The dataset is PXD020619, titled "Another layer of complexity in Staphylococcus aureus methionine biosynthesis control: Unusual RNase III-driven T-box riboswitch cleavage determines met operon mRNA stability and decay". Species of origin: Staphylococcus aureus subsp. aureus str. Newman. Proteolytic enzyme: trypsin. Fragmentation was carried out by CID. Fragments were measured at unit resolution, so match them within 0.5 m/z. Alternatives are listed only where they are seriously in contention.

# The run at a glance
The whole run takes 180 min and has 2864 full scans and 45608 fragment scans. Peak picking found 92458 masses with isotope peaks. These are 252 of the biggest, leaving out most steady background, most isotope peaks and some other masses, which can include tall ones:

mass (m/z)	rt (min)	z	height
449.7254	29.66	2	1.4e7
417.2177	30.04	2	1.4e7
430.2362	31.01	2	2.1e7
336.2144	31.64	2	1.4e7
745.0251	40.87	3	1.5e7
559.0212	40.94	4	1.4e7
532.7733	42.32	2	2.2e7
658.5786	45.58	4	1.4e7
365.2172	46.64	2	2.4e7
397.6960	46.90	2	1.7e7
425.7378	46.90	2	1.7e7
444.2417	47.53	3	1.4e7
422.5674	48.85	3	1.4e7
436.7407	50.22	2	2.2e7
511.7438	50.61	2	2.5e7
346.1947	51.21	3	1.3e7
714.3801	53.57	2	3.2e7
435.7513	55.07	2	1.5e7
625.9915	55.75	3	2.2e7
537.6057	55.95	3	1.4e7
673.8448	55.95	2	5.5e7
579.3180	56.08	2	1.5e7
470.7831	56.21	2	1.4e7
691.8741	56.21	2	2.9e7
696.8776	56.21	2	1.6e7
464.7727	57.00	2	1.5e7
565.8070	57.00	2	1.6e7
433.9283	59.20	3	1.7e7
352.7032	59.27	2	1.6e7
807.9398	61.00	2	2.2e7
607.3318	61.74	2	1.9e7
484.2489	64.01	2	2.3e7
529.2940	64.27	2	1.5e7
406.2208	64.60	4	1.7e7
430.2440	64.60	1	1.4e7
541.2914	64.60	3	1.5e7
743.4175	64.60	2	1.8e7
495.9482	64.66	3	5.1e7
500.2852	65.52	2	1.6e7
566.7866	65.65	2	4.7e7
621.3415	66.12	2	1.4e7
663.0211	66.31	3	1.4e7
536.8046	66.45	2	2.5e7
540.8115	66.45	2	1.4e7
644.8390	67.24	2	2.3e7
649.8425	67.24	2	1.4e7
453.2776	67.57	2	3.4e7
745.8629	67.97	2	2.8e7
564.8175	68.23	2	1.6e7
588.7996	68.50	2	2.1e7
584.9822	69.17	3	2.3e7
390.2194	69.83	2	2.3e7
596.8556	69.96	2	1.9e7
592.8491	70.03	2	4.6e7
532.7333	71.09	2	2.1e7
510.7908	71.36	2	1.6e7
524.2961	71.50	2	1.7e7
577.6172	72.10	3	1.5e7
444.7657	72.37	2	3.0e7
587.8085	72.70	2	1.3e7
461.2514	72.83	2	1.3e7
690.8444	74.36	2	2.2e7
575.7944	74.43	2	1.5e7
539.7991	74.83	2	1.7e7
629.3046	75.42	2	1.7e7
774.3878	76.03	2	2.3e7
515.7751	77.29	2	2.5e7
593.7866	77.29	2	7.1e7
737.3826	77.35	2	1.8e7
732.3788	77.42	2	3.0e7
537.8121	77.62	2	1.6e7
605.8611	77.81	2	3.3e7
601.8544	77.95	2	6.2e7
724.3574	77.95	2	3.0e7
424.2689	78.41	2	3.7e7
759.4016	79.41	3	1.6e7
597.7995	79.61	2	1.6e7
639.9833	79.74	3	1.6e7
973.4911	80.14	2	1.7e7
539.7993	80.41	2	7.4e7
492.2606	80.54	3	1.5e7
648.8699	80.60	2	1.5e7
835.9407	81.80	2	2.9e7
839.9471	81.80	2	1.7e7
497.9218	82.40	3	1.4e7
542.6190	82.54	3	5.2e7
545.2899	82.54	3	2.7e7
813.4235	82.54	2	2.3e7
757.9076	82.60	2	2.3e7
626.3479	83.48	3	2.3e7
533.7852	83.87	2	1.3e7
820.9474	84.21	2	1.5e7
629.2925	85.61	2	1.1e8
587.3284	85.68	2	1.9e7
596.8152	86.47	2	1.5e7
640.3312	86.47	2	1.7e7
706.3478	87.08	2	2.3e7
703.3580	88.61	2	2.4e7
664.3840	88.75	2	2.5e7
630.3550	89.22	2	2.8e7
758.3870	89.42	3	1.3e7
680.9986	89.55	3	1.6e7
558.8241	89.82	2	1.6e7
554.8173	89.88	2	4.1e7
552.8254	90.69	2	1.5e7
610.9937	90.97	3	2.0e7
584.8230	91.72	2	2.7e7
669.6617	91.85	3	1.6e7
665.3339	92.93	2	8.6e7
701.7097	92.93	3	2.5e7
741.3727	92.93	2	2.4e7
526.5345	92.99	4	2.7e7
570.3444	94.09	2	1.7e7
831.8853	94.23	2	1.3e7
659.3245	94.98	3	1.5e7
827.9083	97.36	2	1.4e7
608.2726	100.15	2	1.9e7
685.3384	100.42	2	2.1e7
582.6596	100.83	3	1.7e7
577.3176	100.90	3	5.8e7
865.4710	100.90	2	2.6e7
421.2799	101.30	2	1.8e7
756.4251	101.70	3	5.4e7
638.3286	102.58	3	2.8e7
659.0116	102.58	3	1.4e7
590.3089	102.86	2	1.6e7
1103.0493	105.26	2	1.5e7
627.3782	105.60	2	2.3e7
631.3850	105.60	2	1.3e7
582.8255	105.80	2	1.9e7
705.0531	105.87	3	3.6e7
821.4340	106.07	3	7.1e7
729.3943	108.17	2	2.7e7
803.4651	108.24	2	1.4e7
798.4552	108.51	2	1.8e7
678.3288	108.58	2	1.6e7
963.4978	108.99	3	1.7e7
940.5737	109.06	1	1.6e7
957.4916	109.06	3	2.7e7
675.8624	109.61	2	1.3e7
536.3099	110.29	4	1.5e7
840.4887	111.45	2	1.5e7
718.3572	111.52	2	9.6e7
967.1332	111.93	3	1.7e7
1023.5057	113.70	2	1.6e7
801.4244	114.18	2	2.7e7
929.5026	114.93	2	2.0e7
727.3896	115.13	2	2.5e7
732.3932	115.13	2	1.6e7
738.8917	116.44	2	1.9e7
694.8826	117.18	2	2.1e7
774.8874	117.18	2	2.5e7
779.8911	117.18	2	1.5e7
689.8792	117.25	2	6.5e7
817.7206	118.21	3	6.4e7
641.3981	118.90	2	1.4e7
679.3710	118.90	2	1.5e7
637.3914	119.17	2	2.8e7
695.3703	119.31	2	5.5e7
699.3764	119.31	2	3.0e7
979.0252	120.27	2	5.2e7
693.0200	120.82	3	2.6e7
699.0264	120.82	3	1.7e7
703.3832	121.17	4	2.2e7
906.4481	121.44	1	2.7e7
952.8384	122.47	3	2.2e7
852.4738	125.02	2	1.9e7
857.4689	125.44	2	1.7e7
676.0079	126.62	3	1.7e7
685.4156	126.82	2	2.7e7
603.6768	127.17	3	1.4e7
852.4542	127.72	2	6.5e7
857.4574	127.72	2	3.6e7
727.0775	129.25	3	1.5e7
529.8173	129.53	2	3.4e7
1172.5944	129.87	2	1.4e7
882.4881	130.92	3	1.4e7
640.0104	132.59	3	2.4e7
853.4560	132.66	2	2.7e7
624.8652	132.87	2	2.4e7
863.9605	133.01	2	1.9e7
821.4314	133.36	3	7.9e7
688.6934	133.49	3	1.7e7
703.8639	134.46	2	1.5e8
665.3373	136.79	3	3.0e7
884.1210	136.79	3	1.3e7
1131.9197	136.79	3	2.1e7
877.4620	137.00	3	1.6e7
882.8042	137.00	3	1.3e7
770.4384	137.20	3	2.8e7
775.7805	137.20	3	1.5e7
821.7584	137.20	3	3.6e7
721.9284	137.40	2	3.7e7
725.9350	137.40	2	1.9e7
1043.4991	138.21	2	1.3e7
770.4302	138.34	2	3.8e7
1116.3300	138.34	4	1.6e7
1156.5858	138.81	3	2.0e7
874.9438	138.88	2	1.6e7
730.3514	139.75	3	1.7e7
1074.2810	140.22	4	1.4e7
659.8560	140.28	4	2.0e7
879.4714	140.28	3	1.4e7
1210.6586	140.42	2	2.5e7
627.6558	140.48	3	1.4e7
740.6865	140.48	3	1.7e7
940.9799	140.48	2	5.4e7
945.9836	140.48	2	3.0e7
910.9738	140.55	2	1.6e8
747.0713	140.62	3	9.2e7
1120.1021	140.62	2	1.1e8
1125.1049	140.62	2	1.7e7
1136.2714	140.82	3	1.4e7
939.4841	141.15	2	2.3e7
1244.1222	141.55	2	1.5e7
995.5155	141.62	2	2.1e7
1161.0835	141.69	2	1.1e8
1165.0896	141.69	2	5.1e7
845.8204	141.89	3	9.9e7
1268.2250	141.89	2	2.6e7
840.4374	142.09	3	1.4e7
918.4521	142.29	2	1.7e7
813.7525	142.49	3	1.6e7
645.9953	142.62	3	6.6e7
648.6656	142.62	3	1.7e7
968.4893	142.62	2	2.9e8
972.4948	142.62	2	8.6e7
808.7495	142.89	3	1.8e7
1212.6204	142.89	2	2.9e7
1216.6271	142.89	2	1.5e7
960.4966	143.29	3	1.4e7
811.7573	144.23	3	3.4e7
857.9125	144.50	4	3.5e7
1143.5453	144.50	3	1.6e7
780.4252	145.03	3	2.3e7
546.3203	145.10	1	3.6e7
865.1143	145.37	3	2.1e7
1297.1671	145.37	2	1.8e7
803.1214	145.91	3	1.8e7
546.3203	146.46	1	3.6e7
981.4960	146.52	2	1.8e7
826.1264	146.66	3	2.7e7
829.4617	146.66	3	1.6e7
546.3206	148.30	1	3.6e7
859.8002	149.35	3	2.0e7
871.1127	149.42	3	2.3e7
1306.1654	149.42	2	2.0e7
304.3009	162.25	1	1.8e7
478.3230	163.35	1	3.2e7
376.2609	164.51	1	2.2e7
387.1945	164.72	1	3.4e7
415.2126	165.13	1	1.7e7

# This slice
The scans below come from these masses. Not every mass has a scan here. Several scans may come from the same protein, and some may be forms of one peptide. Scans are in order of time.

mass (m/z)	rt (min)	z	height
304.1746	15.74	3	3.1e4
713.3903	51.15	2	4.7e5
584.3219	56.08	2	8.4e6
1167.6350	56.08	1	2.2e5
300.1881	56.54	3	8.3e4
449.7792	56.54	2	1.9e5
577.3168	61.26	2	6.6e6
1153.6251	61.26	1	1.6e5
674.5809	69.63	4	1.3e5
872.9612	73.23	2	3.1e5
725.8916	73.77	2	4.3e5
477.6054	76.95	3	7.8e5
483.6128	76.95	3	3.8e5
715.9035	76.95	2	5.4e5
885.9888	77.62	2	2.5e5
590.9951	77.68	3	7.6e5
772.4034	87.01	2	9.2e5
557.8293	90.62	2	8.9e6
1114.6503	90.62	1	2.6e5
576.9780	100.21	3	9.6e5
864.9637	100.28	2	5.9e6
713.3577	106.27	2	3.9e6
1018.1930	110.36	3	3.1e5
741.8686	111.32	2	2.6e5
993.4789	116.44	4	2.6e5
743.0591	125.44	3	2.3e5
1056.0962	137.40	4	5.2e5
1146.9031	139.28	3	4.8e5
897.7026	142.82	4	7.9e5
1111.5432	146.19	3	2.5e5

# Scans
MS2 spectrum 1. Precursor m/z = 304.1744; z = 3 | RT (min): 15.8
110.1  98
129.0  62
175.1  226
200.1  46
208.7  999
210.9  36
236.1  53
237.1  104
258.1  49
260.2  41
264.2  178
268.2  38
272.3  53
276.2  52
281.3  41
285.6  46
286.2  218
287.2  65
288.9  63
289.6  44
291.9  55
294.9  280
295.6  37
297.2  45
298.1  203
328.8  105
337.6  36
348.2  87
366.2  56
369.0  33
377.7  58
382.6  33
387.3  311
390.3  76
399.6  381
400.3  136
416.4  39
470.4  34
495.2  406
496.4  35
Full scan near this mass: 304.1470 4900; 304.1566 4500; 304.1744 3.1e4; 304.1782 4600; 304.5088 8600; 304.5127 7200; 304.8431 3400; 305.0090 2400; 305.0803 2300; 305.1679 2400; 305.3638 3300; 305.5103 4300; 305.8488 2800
Candidate: HVEELKR
Confidence: 90%
Runners-up: n/a
Peak identities: 175.1: y1+ +R, 416.4: y3+ +LK, 208.7: y3++, 387.3: y6++ +VEE, 237.1: b2+ +HV, 366.2: b3+ +E, 495.2: b4+ +E, 286.2: y2-NH3+, 264.2: y4-H2O++, 328.8: y5-H2O++, 348.2: b3-H2O+, 298.1: parent-H2O+++, 496.4: b4+ isotope

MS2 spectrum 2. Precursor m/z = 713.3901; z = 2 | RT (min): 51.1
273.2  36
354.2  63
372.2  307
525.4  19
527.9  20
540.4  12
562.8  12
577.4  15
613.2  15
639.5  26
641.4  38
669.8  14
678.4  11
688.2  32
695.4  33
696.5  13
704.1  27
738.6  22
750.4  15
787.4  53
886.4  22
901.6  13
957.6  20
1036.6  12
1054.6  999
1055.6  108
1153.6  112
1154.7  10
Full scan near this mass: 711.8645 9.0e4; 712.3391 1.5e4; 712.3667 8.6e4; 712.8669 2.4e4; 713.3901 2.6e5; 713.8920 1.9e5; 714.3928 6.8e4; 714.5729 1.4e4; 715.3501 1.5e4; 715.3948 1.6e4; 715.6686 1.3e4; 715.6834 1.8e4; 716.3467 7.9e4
Candidate: SGKVPAVVYGYGTK
Confidence: 99%
Runners-up: n/a
Peak identities: 525.4: y5+, 688.2: y6+ +Y, 787.4: y7+ +V, 886.4: y8+ +V, 957.6: y9+ +A, 1054.6: y10+ +P, 1153.6: y11+ +V, 641.4: y12++ +K, 273.2: b3+ +SGK, 372.2: b4+ +V, 639.5: b7+ +PAV, 738.6: b8+ +V, 901.6: b9+ +Y, 354.2: b4-H2O+, 1055.6: y10+ isotope, 1154.7: y11+ isotope

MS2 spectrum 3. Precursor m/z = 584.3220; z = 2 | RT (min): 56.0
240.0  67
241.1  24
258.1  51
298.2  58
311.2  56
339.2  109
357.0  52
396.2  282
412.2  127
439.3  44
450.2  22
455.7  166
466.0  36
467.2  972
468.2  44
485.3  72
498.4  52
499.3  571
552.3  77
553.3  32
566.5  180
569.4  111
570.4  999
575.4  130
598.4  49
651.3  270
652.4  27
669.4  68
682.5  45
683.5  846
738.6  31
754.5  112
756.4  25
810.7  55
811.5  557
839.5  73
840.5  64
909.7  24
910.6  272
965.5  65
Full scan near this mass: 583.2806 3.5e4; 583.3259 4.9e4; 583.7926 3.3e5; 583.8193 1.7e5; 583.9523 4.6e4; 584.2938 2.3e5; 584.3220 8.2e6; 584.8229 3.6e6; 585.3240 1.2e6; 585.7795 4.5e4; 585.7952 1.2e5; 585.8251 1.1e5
Candidate: EQVGALASNIR(+10)
Confidence: 99%
Runners-up: n/a
Peak identities: 298.2: y2+ +IR(+10), 412.2: y3+ +N, 499.3: y4+ +S, 570.4: y5+ +A, 683.5: y6+ +L, 754.5: y7+ +A, 811.5: y8+ +G, 910.6: y9+ +V, 455.7: y9++, 258.1: b2+ +EQ, 485.3: b5+ +VGA, 598.4: b6+ +L, 669.4: b7+ +A, 756.4: b8+ +S, 552.3: y5-H2O+, 339.2: b3-H2O+, 396.2: b4-H2O+, 467.2: b5-H2O+, 651.3: b7-H2O+, 738.6: b8-H2O+, 965.5: b10-H2O+, 575.4: parent-H2O++

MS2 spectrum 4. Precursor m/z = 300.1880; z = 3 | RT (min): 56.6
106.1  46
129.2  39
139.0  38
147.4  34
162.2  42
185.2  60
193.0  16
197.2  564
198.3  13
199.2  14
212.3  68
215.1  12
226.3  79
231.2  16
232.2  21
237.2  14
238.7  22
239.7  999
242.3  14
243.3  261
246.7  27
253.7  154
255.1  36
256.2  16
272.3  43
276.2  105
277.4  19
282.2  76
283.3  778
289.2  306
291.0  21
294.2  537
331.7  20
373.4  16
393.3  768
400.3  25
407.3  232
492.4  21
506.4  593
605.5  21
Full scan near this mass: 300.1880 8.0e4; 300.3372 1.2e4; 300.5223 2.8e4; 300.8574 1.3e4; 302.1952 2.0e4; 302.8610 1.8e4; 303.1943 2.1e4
Candidate: VHIGVVFK
Confidence: 99%
Runners-up: n/a
Peak identities: 294.2: y2+ +FK, 393.3: y3+ +V, 197.2: y3++, 492.4: y4+ +V, 246.7: y4++, 400.3: y7++ +HIG, 407.3: b4+, 506.4: b5+ +V, 253.7: b5++, 605.5: b6+ +V, 129.2: y1-H2O+, 276.2: y2-H2O+

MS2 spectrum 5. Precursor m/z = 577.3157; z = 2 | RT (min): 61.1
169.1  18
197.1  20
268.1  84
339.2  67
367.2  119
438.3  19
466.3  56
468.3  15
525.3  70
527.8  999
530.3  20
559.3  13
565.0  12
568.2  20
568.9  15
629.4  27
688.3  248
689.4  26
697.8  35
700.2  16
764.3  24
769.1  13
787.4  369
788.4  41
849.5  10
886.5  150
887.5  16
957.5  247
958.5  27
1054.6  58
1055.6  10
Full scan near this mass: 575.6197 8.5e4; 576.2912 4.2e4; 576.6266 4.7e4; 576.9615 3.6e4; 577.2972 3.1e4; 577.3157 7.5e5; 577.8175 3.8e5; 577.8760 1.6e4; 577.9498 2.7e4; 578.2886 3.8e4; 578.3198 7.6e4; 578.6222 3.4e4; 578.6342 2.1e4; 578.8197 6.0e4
Relative to scan 2, this peptide measures about 272.15 Da lighter. The peaks in common include that scan's y5+, y6+, y7+, y8+, y9+ and y10+. Shifted by that mass: scan 2's b7+ to 367.2 (b4+ here), b8+ to 466.3 (b5+ here), b9+ to 629.4 (b6+ here).
Candidate: VPAVVYGYGTK
Confidence: 99%
Runners-up: n/a
Peak identities: 468.3: y4+, 525.3: y5+ +G, 688.3: y6+ +Y, 787.4: y7+ +V, 886.5: y8+ +V, 957.5: y9+ +A, 1054.6: y10+ +P, 527.8: y10++, 197.1: b2+ +VP, 268.1: b3+ +A, 367.2: b4+ +V, 466.3: b5+ +V, 629.4: b6+ +Y, 849.5: b8+ +GY, 339.2: a4+, 568.2: parent-H2O++, 689.4: y6+ isotope, 788.4: y7+ isotope, 887.5: y8+ isotope, 958.5: y9+ isotope, 1055.6: y10+ isotope

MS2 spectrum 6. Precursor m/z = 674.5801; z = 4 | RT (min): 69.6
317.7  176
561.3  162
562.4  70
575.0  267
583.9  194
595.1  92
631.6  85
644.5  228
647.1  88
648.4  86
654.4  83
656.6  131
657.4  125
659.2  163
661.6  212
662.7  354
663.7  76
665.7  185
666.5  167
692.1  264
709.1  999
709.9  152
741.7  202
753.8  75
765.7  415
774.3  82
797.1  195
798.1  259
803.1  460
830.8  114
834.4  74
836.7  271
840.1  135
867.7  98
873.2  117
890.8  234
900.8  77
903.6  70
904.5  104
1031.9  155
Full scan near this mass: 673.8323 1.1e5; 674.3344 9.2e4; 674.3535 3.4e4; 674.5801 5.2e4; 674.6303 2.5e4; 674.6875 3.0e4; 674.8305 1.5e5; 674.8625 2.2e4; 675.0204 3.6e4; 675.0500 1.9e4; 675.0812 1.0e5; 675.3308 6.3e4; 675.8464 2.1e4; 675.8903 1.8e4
Candidate: (cam)-MTFKQEENTIEVVRPSDSKEDR
Confidence: 30%
Runners-up: something unlisted (70%)
Peak identities: 317.7: y5++, 595.1: y10++, 644.5: y11++ +V, 709.1: y12++ +E, 765.7: y13++ +I, 583.9: b9++, 1031.9: b17++, 803.1: y20+++ or b20+++, 873.2: y15++ or b14-H2O++

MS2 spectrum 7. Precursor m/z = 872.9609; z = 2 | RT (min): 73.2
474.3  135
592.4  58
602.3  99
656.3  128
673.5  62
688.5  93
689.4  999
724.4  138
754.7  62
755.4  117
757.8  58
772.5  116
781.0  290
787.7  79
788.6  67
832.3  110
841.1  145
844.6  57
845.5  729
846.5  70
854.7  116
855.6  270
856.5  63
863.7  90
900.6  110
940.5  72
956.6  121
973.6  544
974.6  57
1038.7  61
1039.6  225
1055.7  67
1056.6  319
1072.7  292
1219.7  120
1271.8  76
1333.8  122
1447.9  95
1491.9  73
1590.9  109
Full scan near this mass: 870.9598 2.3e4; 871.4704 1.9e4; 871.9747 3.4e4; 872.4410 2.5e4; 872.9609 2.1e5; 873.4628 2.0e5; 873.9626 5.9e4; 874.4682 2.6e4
Candidate: ALLNNM(ox)VQGVSQGYVK(+8)
Confidence: 99%
Runners-up: n/a
Peak identities: 474.3: y4+, 602.3: y5+ +Q, 689.4: y6+ +S, 845.5: y8+ +GV, 973.6: y9+ +Q, 1072.7: y10+ +V, 1219.7: y11+ +M(ox), 1333.8: y12+ +N, 1447.9: y13+ +N, 724.4: y13++, 781.0: y14++ +L, 673.5: b6+, 772.5: b7+ +V, 900.6: b8+ +Q, 1056.6: b10+ +GV, 1271.8: b12+ +SQ, 1491.9: b14+ +GY, 1590.9: b15+ +V, 956.6: y9-NH3+, 1055.7: y10-NH3+, 656.3: b6-NH3+, 755.4: b7-NH3+, 940.5: b9-NH3+, 1038.7: b10-H2O+, 1039.6: b10-NH3+, 846.5: y8+ isotope, 974.6: y9+ isotope

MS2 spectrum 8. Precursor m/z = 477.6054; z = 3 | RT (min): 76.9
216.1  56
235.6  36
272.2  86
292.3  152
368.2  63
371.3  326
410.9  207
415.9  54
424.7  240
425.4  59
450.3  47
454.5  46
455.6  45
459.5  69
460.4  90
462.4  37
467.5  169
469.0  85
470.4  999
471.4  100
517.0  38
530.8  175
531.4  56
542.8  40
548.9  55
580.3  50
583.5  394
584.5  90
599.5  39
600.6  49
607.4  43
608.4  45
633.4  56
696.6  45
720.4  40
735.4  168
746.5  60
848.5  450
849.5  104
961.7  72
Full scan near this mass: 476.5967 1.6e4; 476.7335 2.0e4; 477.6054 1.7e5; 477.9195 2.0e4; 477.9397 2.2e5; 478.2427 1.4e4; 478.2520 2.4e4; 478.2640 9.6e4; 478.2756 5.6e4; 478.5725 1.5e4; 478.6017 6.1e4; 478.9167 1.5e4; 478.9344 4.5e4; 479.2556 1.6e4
Candidate: SKFDEQIIVVPR
Confidence: 99%
Runners-up: n/a
Peak identities: 272.2: y2+ +PR, 371.3: y3+ +V, 470.4: y4+ +V, 583.5: y5+ +I, 292.3: y5++, 696.6: y6+ +I, 608.4: y10++, 216.1: b2+ +SK, 607.4: b5+ +FDE, 735.4: b6+ +Q, 368.2: b6++, 848.5: b7+ +I, 424.7: b7++, 961.7: b8+ +I, 530.8: b9++ +V, 599.5: y10-H2O++, 460.4: b4-H2O+, 450.3: a4+, 471.4: y4+ isotope, 584.5: y5+ isotope, 849.5: b7+ isotope

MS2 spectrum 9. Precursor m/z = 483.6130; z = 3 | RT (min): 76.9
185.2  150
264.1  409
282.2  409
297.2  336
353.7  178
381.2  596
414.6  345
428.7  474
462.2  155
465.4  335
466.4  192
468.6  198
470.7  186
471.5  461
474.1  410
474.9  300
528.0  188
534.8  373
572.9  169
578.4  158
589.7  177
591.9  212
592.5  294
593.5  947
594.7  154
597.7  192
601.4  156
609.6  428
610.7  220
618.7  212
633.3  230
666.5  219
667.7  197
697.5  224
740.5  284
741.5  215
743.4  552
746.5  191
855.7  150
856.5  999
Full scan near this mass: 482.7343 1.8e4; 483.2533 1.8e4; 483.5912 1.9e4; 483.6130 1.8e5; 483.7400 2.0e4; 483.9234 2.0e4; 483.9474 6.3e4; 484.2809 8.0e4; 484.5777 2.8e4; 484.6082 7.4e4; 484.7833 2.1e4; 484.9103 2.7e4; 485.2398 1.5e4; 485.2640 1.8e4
Candidate: SK(+8)FDEQIIVVPR(+10)
Confidence: 75%
Runners-up: something unlisted (25%)
Peak identities: 185.2: y1+ +R(+10), 282.2: y2+ +P, 381.2: y3+ +V, 593.5: y5+ +IV, 297.2: y5++, 353.7: y6++ +I, 743.4: b6+, 856.5: b7+ +I, 428.7: b7++, 534.8: b9++ +IV, 633.3: b11++ +VP, 264.1: y2-H2O+

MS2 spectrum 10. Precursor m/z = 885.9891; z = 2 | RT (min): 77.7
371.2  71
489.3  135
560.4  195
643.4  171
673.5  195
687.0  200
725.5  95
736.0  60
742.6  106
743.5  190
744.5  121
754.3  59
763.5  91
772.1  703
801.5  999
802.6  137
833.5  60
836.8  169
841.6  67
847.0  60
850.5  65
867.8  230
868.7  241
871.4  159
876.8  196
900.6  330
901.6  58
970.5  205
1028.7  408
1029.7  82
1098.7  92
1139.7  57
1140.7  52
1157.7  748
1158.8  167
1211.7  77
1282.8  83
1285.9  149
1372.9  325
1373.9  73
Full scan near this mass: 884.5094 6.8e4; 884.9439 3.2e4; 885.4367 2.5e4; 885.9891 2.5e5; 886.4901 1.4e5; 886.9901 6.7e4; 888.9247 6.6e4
Candidate: VEGISKEQVGALASNIR
Confidence: 99%
Runners-up: n/a
Peak identities: 489.3: y4+, 560.4: y5+ +A, 673.5: y6+ +L, 744.5: y7+ +A, 801.5: y8+ +G, 900.6: y9+ +V, 1028.7: y10+ +Q, 1157.7: y11+ +E, 1285.9: y12+ +K, 643.4: y12++, 1372.9: y13+ +S, 687.0: y13++, 772.1: y15++ +GI, 836.8: y16++ +E, 743.5: b7+, 970.5: b9+ +QV, 1098.7: b11+ +GA, 1211.7: b12+ +L, 1282.8: b13+ +A, 742.6: b15++ +SN, 1139.7: y11-H2O+, 725.5: b7-H2O+, 371.2: a4+, 876.8: parent-H2O++, 802.6: y8+ isotope, 901.6: y9+ isotope, 1029.7: y10+ isotope, 1158.8: y11+ isotope, 1373.9: y13+ isotope

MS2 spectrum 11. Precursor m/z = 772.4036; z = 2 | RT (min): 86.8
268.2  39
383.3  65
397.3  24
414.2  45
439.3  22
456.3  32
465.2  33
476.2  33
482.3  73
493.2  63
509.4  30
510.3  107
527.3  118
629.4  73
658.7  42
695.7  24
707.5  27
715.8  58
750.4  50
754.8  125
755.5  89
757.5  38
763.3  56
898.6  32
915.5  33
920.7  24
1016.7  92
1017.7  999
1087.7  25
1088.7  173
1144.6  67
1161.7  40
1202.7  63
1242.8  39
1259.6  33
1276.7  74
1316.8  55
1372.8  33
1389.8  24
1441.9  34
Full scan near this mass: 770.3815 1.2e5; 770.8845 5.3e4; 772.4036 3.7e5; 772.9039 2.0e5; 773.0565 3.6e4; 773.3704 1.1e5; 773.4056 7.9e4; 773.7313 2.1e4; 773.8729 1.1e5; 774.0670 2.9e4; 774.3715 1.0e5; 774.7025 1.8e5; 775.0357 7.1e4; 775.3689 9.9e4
Candidate: INNNAPYQFVDIK(+8)
Confidence: 99%
Runners-up: n/a
Peak identities: 268.2: y2+ +IK(+8), 383.3: y3+ +D, 482.3: y4+ +V, 629.4: y5+ +F, 757.5: y6+ +Q, 920.7: y7+ +Y, 1017.7: y8+ +P, 1088.7: y9+ +A, 1202.7: y10+ +N, 1316.8: y11+ +N, 456.3: b4+, 527.3: b5+ +A, 915.5: b8+ +PYQ, 1161.7: b10+ +FV, 1276.7: b11+ +D, 1389.8: b12+ +I, 439.3: b4-NH3+, 510.3: b5-NH3+, 1144.6: b10-NH3+, 1259.6: b11-NH3+, 1372.8: b12-NH3+

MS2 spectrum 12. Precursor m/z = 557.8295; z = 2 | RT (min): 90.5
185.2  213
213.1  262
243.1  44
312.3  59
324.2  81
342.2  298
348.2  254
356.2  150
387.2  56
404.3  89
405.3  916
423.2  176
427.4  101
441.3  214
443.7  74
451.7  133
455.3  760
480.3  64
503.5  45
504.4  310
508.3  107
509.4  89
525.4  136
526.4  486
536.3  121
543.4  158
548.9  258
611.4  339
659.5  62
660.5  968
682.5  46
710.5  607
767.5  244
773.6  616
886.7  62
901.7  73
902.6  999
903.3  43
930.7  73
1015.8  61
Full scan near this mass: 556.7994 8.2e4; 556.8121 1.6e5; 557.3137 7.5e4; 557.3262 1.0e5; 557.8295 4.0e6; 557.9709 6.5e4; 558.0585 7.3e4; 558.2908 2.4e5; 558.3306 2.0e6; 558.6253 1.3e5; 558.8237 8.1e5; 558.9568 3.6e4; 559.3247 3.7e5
Candidate: VLELVGVGYR(+10)
Confidence: 99%
Runners-up: n/a
Peak identities: 348.2: y2+ +YR(+10), 405.3: y3+ +G, 504.4: y4+ +V, 660.5: y6+ +VG, 773.6: y7+ +L, 902.6: y8+ +E, 451.7: y8++, 1015.8: y9+ +L, 508.3: y9++, 213.1: b2+ +VL, 342.2: b3+ +E, 455.3: b4+ +L, 611.4: b6+ +VG, 710.5: b7+ +V, 767.5: b8+ +G, 930.7: b9+ +Y, 543.4: y5-H2O+, 324.2: b3-H2O+, 536.3: b5-H2O+, 427.4: a4+, 682.5: a7+, 185.2: y1+ or a2+, 548.9: parent-H2O++

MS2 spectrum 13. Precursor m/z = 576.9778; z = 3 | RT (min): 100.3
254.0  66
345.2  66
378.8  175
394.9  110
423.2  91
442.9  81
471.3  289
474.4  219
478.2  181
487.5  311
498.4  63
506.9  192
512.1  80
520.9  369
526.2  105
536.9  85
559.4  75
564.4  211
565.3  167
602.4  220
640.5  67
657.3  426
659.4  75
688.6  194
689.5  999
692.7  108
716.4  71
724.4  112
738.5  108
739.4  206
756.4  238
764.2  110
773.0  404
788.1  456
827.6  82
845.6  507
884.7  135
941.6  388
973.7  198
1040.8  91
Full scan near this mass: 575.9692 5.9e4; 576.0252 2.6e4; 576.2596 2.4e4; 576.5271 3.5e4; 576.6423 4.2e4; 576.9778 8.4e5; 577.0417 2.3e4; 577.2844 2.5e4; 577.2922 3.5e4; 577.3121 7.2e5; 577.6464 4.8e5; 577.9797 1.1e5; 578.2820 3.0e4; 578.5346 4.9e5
Compared with scan 7, the neutral mass is about 16.00 Da lighter. The peaks in common include that scan's y4+, y5+, y6+, y8+ and y9+. Shifted by that mass, divided by the ion's charge: that scan's b7+ to 756.4, b8+ to 884.7, b10+ to 1040.8, y13++ to 716.4, y14++ to 773.0.
Candidate: ALLNNMVQGVSQGYVK(+8)
Confidence: 99%
Runners-up: n/a
Peak identities: 474.4: y4+, 602.4: y5+ +Q, 689.5: y6+ +S, 345.2: y6++, 394.9: y7++ +V, 845.6: y8+ +G, 423.2: y8++, 973.7: y9+ +Q, 487.5: y9++, 536.9: y10++ +V, 659.4: y12++ +NM, 716.4: y13++ +N, 773.0: y14++ +L, 526.2: b5+, 756.4: b7+ +MV, 884.7: b8+ +Q, 442.9: b8++, 941.6: b9+ +G, 471.3: b9++, 1040.8: b10+ +V, 520.9: b10++, 564.4: b11++ +S, 788.1: b15++, 827.6: y8-H2O+, 764.2: y14-H2O++, 640.5: b6-NH3+, 739.4: b7-NH3+, 512.1: b10-H2O++, 498.4: a5+, 657.3: b6+ or b13++, 738.5: b14++ or b7-H2O+

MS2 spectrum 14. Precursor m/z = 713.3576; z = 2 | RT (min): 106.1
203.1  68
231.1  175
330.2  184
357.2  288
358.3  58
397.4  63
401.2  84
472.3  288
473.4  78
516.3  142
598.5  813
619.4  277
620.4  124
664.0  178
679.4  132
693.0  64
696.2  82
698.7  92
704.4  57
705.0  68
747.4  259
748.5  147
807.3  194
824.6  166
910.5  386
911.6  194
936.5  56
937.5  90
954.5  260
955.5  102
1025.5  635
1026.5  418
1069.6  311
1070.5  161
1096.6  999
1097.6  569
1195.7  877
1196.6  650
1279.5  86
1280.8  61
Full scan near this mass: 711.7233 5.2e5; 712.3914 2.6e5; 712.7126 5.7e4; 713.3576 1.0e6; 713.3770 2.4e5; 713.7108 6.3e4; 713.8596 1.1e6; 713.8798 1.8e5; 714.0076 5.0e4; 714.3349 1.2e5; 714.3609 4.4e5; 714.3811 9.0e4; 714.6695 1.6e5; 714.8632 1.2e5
Candidate: VMVADYQFDPLK
Confidence: 99%
Runners-up: n/a
Peak identities: 357.2: y3+ +PLK, 472.3: y4+ +D, 619.4: y5+ +F, 747.4: y6+ +Q, 910.5: y7+ +Y, 1025.5: y8+ +D, 1096.6: y9+ +A, 1195.7: y10+ +V, 598.5: y10++, 664.0: y11++ +M, 231.1: b2+ +VM, 330.2: b3+ +V, 401.2: b4+ +A, 516.3: b5+ +D, 679.4: b6+ +Y, 807.3: b7+ +Q, 954.5: b8+ +F, 1069.6: b9+ +D, 936.5: b8-H2O+, 937.5: b8-NH3+, 203.1: a2+, 704.4: parent-H2O++, 358.3: y3+ isotope, 473.4: y4+ isotope, 620.4: y5+ isotope, 748.5: y6+ isotope, 911.6: y7+ isotope, 955.5: b8+ isotope, 1026.5: y8+ isotope, 1070.5: b9+ isotope, 1097.6: y9+ isotope, 1196.6: y10+ isotope

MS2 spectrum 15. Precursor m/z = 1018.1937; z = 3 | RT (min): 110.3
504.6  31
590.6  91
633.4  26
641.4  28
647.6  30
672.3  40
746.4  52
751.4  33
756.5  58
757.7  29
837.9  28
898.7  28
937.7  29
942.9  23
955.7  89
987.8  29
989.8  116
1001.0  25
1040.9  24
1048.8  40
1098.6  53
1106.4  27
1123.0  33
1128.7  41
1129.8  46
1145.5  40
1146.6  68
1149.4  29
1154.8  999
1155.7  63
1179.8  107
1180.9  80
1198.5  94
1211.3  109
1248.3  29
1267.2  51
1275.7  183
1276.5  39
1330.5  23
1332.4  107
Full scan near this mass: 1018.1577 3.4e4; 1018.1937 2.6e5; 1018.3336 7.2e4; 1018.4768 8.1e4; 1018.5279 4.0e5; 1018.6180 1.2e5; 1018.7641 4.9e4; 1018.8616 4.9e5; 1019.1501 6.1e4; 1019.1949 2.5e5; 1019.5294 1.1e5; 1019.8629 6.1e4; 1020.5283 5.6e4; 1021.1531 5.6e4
Candidate: VAGYIEIPDADIKEPVYPGPATPEQLNR
Confidence: 90%
Runners-up: n/a
Peak identities: 756.5: y6+, 1179.8: y11+, 590.6: y11++, 898.7: y16++, 504.6: b5+, 633.4: b6+ +E, 746.4: b7+ +I, 937.7: b17++, 1149.4: b22++, 641.4: y5-H2O+, 757.7: y6+ isotope, 1180.9: y11+ isotope

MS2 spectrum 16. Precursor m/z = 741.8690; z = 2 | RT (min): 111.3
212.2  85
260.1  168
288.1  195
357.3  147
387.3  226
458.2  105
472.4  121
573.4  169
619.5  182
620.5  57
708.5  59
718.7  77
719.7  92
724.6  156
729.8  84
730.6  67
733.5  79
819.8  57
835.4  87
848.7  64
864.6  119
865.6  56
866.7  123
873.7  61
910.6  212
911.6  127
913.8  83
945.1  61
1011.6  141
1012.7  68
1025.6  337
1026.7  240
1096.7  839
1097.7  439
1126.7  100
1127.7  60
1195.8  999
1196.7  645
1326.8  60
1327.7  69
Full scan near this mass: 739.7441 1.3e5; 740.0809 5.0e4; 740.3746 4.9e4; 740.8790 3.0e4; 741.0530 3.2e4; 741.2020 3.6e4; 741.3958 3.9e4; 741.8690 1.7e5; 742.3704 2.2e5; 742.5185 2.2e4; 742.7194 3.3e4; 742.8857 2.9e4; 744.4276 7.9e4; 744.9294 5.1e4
Compared with scan 14, the neutral mass is about 57.02 Da heavier. Shared peaks include scan 14's y3+, y4+, y5+, y7+, y8+, y9+ and y10+. Shifted by that mass: that scan's b2+ to 288.1, b3+ to 387.3, b4+ to 458.2, b5+ to 573.4, b7+ to 864.6.
Candidate: (cam)-VMVADYQFDPLK
Confidence: 85%
Runners-up: something unlisted (15%)
Peak identities: 357.3: y3+ +PLK, 472.4: y4+ +D, 619.5: y5+ +F, 910.6: y7+ +YQ, 1025.6: y8+ +D, 1096.7: y9+ +A, 1195.8: y10+ +V, 1326.8: y11+ +M, 288.1: b2+ +(cam)-VM, 387.3: b3+ +V, 458.2: b4+ +A, 573.4: b5+ +D, 864.6: b7+ +YQ, 1011.6: b8+ +F, 1126.7: b9+ +D, 708.5: a6+, 260.1: y2+ or a2+, 620.5: y5+ isotope, 865.6: b7+ isotope, 911.6: y7+ isotope, 1012.7: b8+ isotope, 1026.7: y8+ isotope, 1097.7: y9+ isotope, 1127.7: b9+ isotope, 1196.7: y10+ isotope

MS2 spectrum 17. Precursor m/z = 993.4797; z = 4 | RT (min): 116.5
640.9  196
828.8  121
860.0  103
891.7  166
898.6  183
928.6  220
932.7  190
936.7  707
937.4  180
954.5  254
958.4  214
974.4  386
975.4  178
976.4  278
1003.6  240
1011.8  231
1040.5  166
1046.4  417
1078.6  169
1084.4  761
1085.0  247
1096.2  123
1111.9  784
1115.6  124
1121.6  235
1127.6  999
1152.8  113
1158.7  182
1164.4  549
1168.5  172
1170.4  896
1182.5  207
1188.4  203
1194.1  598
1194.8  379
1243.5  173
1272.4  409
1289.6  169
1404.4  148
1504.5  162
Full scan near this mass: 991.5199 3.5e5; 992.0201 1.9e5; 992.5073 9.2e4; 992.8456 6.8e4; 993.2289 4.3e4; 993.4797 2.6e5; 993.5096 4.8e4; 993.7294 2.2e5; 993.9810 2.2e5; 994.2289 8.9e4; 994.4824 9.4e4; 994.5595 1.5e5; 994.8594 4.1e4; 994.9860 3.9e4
Candidate: GVSFAEENESLDDQNISIAGHTFIDRPNYQFTNLK isolated at M+1
Confidence: 70%
Runners-up: GVSFAEENESLDDQNISIAGHTFIDRPNYQFTN(deam)LK (5%); GVSFAEENESLDDQNISIAGHTFIDRPN(deam)YQFTNLK (5%); something unlisted (20%)
Peak identities for the first candidate: 640.9: y10++, 828.8: y13++ +FID, 1011.8: y17++, 1111.9: y19++ +SI, 1168.5: y20++ +I, 1289.6: y22++ +QN, 860.0: y22+++, 1404.4: y24++ +DD, 936.7: y24+++, 974.4: y25+++ +L, 1504.5: y26++ +S, 1046.4: y27+++ +E, 1084.4: y28+++ +N, 1127.6: y29+++ +E, 1170.4: y30+++ +E, 1194.1: y31+++ +A, 1272.4: y33+++ +SF

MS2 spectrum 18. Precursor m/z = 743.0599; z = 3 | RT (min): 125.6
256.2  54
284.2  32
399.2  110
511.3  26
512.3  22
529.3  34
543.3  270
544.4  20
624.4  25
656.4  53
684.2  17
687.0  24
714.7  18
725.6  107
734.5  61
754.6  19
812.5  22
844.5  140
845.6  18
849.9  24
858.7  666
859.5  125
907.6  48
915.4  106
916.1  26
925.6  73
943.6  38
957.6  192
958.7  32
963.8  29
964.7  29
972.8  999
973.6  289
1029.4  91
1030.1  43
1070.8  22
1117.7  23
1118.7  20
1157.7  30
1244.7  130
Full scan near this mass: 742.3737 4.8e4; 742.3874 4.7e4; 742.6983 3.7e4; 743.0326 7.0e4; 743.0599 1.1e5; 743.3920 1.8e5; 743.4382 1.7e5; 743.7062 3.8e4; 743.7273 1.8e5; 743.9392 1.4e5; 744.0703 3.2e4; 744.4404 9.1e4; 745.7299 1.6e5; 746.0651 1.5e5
Candidate: (cam)-IIDIPSDVTVTFDGNHVTVK
Confidence: 35%
Runners-up: something unlisted (65%)
Peak identities: 1117.7: y10+, 858.7: y16++, 915.4: y17++ +I, 972.8: y18++ +D, 1029.4: y19++ +I, 284.2: b2+ +(cam)-II, 399.2: b3+ +D, 256.2: a2+, 1118.7: y10+ isotope

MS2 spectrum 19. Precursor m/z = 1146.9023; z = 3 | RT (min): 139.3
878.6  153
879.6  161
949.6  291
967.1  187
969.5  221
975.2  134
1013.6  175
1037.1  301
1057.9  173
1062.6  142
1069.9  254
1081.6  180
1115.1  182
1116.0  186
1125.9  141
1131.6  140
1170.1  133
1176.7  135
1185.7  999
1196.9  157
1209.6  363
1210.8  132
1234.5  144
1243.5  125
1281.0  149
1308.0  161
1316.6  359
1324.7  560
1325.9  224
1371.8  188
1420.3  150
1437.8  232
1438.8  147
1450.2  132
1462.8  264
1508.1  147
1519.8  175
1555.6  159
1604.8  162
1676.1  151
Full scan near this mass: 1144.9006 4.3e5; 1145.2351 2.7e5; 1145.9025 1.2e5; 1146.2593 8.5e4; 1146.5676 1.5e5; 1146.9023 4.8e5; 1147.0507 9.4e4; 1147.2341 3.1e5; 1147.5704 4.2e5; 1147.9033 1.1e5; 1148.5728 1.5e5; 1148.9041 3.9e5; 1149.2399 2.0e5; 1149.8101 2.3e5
Candidate: VMVADYQFDPLKN(deam)QITHIDFLAINMSEER
Confidence: 70%
Runners-up: VMVADYQFDPLKNQ(deam)ITHIDFLAINMSEER (15%); something unlisted (15%)
Peak identities for the first candidate: 878.6: y7+, 949.6: y8+ +A, 1062.6: y9+ +L, 1209.6: y10+ +F, 1324.7: y11+ +D, 1437.8: y12+ +I, 1676.1: y14+ +TH, 1185.7: y20++, 1243.5: y21++ +D, 1316.6: y22++ +F, 1519.8: y25++ +DYQ, 1555.6: y26++ +A, 1604.8: y27++ +V, 1116.0: b19++, 1210.8: y10+ isotope, 1325.9: y11+ isotope, 1438.8: y12+ isotope

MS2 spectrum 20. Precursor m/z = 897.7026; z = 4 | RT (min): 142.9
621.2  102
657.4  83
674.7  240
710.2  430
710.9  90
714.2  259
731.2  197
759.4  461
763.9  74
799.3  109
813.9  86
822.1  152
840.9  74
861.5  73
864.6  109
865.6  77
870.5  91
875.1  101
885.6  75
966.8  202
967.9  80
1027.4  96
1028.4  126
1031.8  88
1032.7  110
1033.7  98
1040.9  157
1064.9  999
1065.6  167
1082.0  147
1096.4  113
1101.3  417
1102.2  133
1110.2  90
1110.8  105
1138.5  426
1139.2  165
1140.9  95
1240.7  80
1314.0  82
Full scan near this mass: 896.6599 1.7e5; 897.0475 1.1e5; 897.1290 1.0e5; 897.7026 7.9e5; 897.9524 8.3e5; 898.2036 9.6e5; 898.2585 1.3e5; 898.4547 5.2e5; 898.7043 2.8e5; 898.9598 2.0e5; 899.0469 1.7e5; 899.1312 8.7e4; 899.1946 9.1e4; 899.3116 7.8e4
Candidate: VREILDLPDYVFPVFGMAVGEPADDENGAAKPR
Confidence: 90%
Runners-up: n/a
Peak identities: 1240.7: y12+, 799.3: y16++, 864.6: y17++ +M, 966.8: y19++ +FG, 1064.9: y21++ +PV, 710.2: y21+++, 1138.5: y22++ +F, 759.4: y22+++, 657.4: b11++, 1082.0: b19++, 1110.2: b20++ +G, 1101.3: b20-H2O++

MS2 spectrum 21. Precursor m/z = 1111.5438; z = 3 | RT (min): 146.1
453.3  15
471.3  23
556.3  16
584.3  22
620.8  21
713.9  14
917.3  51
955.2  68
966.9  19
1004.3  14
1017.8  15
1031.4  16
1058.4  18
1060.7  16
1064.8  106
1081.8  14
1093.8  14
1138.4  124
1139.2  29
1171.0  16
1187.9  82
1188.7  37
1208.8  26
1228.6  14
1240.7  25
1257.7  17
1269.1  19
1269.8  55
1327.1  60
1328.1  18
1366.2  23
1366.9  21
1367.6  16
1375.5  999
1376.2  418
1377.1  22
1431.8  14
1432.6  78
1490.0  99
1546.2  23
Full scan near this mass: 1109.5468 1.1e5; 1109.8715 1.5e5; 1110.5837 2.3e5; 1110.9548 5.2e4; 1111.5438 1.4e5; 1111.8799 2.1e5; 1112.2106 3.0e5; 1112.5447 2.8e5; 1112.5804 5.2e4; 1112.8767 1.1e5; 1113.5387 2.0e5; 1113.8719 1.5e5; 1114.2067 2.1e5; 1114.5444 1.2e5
Compared with scan 20, the neutral mass is about 255.17 Da lighter. Recurring here: scan 20's y12+, y21++ and y22++.
Candidate: EILDLPDYVFPVFGMAVGEPADDENGAAKPR
Confidence: 90%
Runners-up: n/a
Peak identities: 1240.7: y12+, 620.8: y12++, 1064.8: y21++, 1138.4: y22++ +F, 1187.9: y23++ +V, 1375.5: y26++ +PDY, 917.3: y26+++, 1546.2: y29++ +LDL, 584.3: b5+, 1366.2: y26-H2O++

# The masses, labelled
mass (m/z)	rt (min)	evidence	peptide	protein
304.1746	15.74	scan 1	HVEELKR	murA2
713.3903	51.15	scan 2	SGKVPAVVYGYGTK	rplY
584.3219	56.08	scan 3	EQVGALASNIR(+10)	rplF
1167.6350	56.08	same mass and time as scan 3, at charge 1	EQVGALASNIR(+10)	rplF
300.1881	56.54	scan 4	VHIGVVFK	MutT/nudix family protein (A0A0H3KGZ4)
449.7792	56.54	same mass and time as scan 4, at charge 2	VHIGVVFK	MutT/nudix family protein (A0A0H3KGZ4)
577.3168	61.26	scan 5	VPAVVYGYGTK	rplY
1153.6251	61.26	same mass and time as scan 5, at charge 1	VPAVVYGYGTK	rplY
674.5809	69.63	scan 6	(cam)-MTFKQEENTIEVVRPSDSKEDR (only a guess)	rplF, if the peptide is right
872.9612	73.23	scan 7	ALLNNM(ox)VQGVSQGYVK(+8)	rplF
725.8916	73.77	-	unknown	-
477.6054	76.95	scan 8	SKFDEQIIVVPR	MutT/nudix family protein (A0A0H3KGZ4)
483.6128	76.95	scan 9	SK(+8)FDEQIIVVPR(+10) (uncertain)	MutT/nudix family protein (A0A0H3KGZ4), if the peptide is right
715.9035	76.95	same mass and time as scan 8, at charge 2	SKFDEQIIVVPR	MutT/nudix family protein (A0A0H3KGZ4)
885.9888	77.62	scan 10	VEGISKEQVGALASNIR	rplF
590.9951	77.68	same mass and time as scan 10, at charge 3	VEGISKEQVGALASNIR	rplF
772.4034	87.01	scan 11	INNNAPYQFVDIK(+8)	murA2
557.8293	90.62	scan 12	VLELVGVGYR(+10)	rplF
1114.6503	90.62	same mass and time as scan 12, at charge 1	VLELVGVGYR(+10)	rplF
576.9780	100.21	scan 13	ALLNNMVQGVSQGYVK(+8)	rplF
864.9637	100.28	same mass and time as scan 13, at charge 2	ALLNNMVQGVSQGYVK(+8)	rplF
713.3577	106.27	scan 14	VMVADYQFDPLK	rplY
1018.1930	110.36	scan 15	VAGYIEIPDADIKEPVYPGPATPEQLNR	srtA
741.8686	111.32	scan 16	(cam)-VMVADYQFDPLK	rplY
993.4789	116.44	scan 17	GVSFAEENESLDDQNISIAGHTFIDRPNYQFTNLK isolated at M+1 (uncertain)	srtA, if the peptide is right
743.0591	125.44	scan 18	(cam)-IIDIPSDVTVTFDGNHVTVK (only a guess)	rplF, if the peptide is right
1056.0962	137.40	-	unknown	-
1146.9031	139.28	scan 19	VMVADYQFDPLKN(deam)QITHIDFLAINMSEER (uncertain)	rplY
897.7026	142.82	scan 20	VREILDLPDYVFPVFGMAVGEPADDENGAAKPR	nfrA
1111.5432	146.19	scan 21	EILDLPDYVFPVFGMAVGEPADDENGAAKPR	nfrA

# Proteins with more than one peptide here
- Scans 1 and 11: 2 peptides of UDP-N-acetylglucosamine 1-carboxyvinyltransferase 2 (murA2, P65456). These scans cover residues 285-297 and 336-342 of its 419 residues.
- Scans 2, 5, 14, 16 and 19: 4 peptides of Large ribosomal subunit protein bL25 (rplY, Q99WA2). These scans cover residues 24-37 and 72-100 of its 217 residues.
- Scans 3, 7, 10, 12 and 13: 4 peptides of Large ribosomal subunit protein uL6 (rplF, A6QJ77). These scans cover residues 70-95 and 133-149 of its 178 residues. Scans 6 and 18 may belong here too.
- Scans 4 and 8: 2 peptides of MutT/nudix family protein (NWMN_1571, A0A0H3KGZ4). These scans cover residues 2-13 and 152-159 of its 202 residues. Scan 9 may belong here too.
- Scans 20 and 21: 2 peptides of NADPH-dependent oxidoreductase (nfrA, Q99WJ6). These scans cover residues 145-177 of its 251 residues.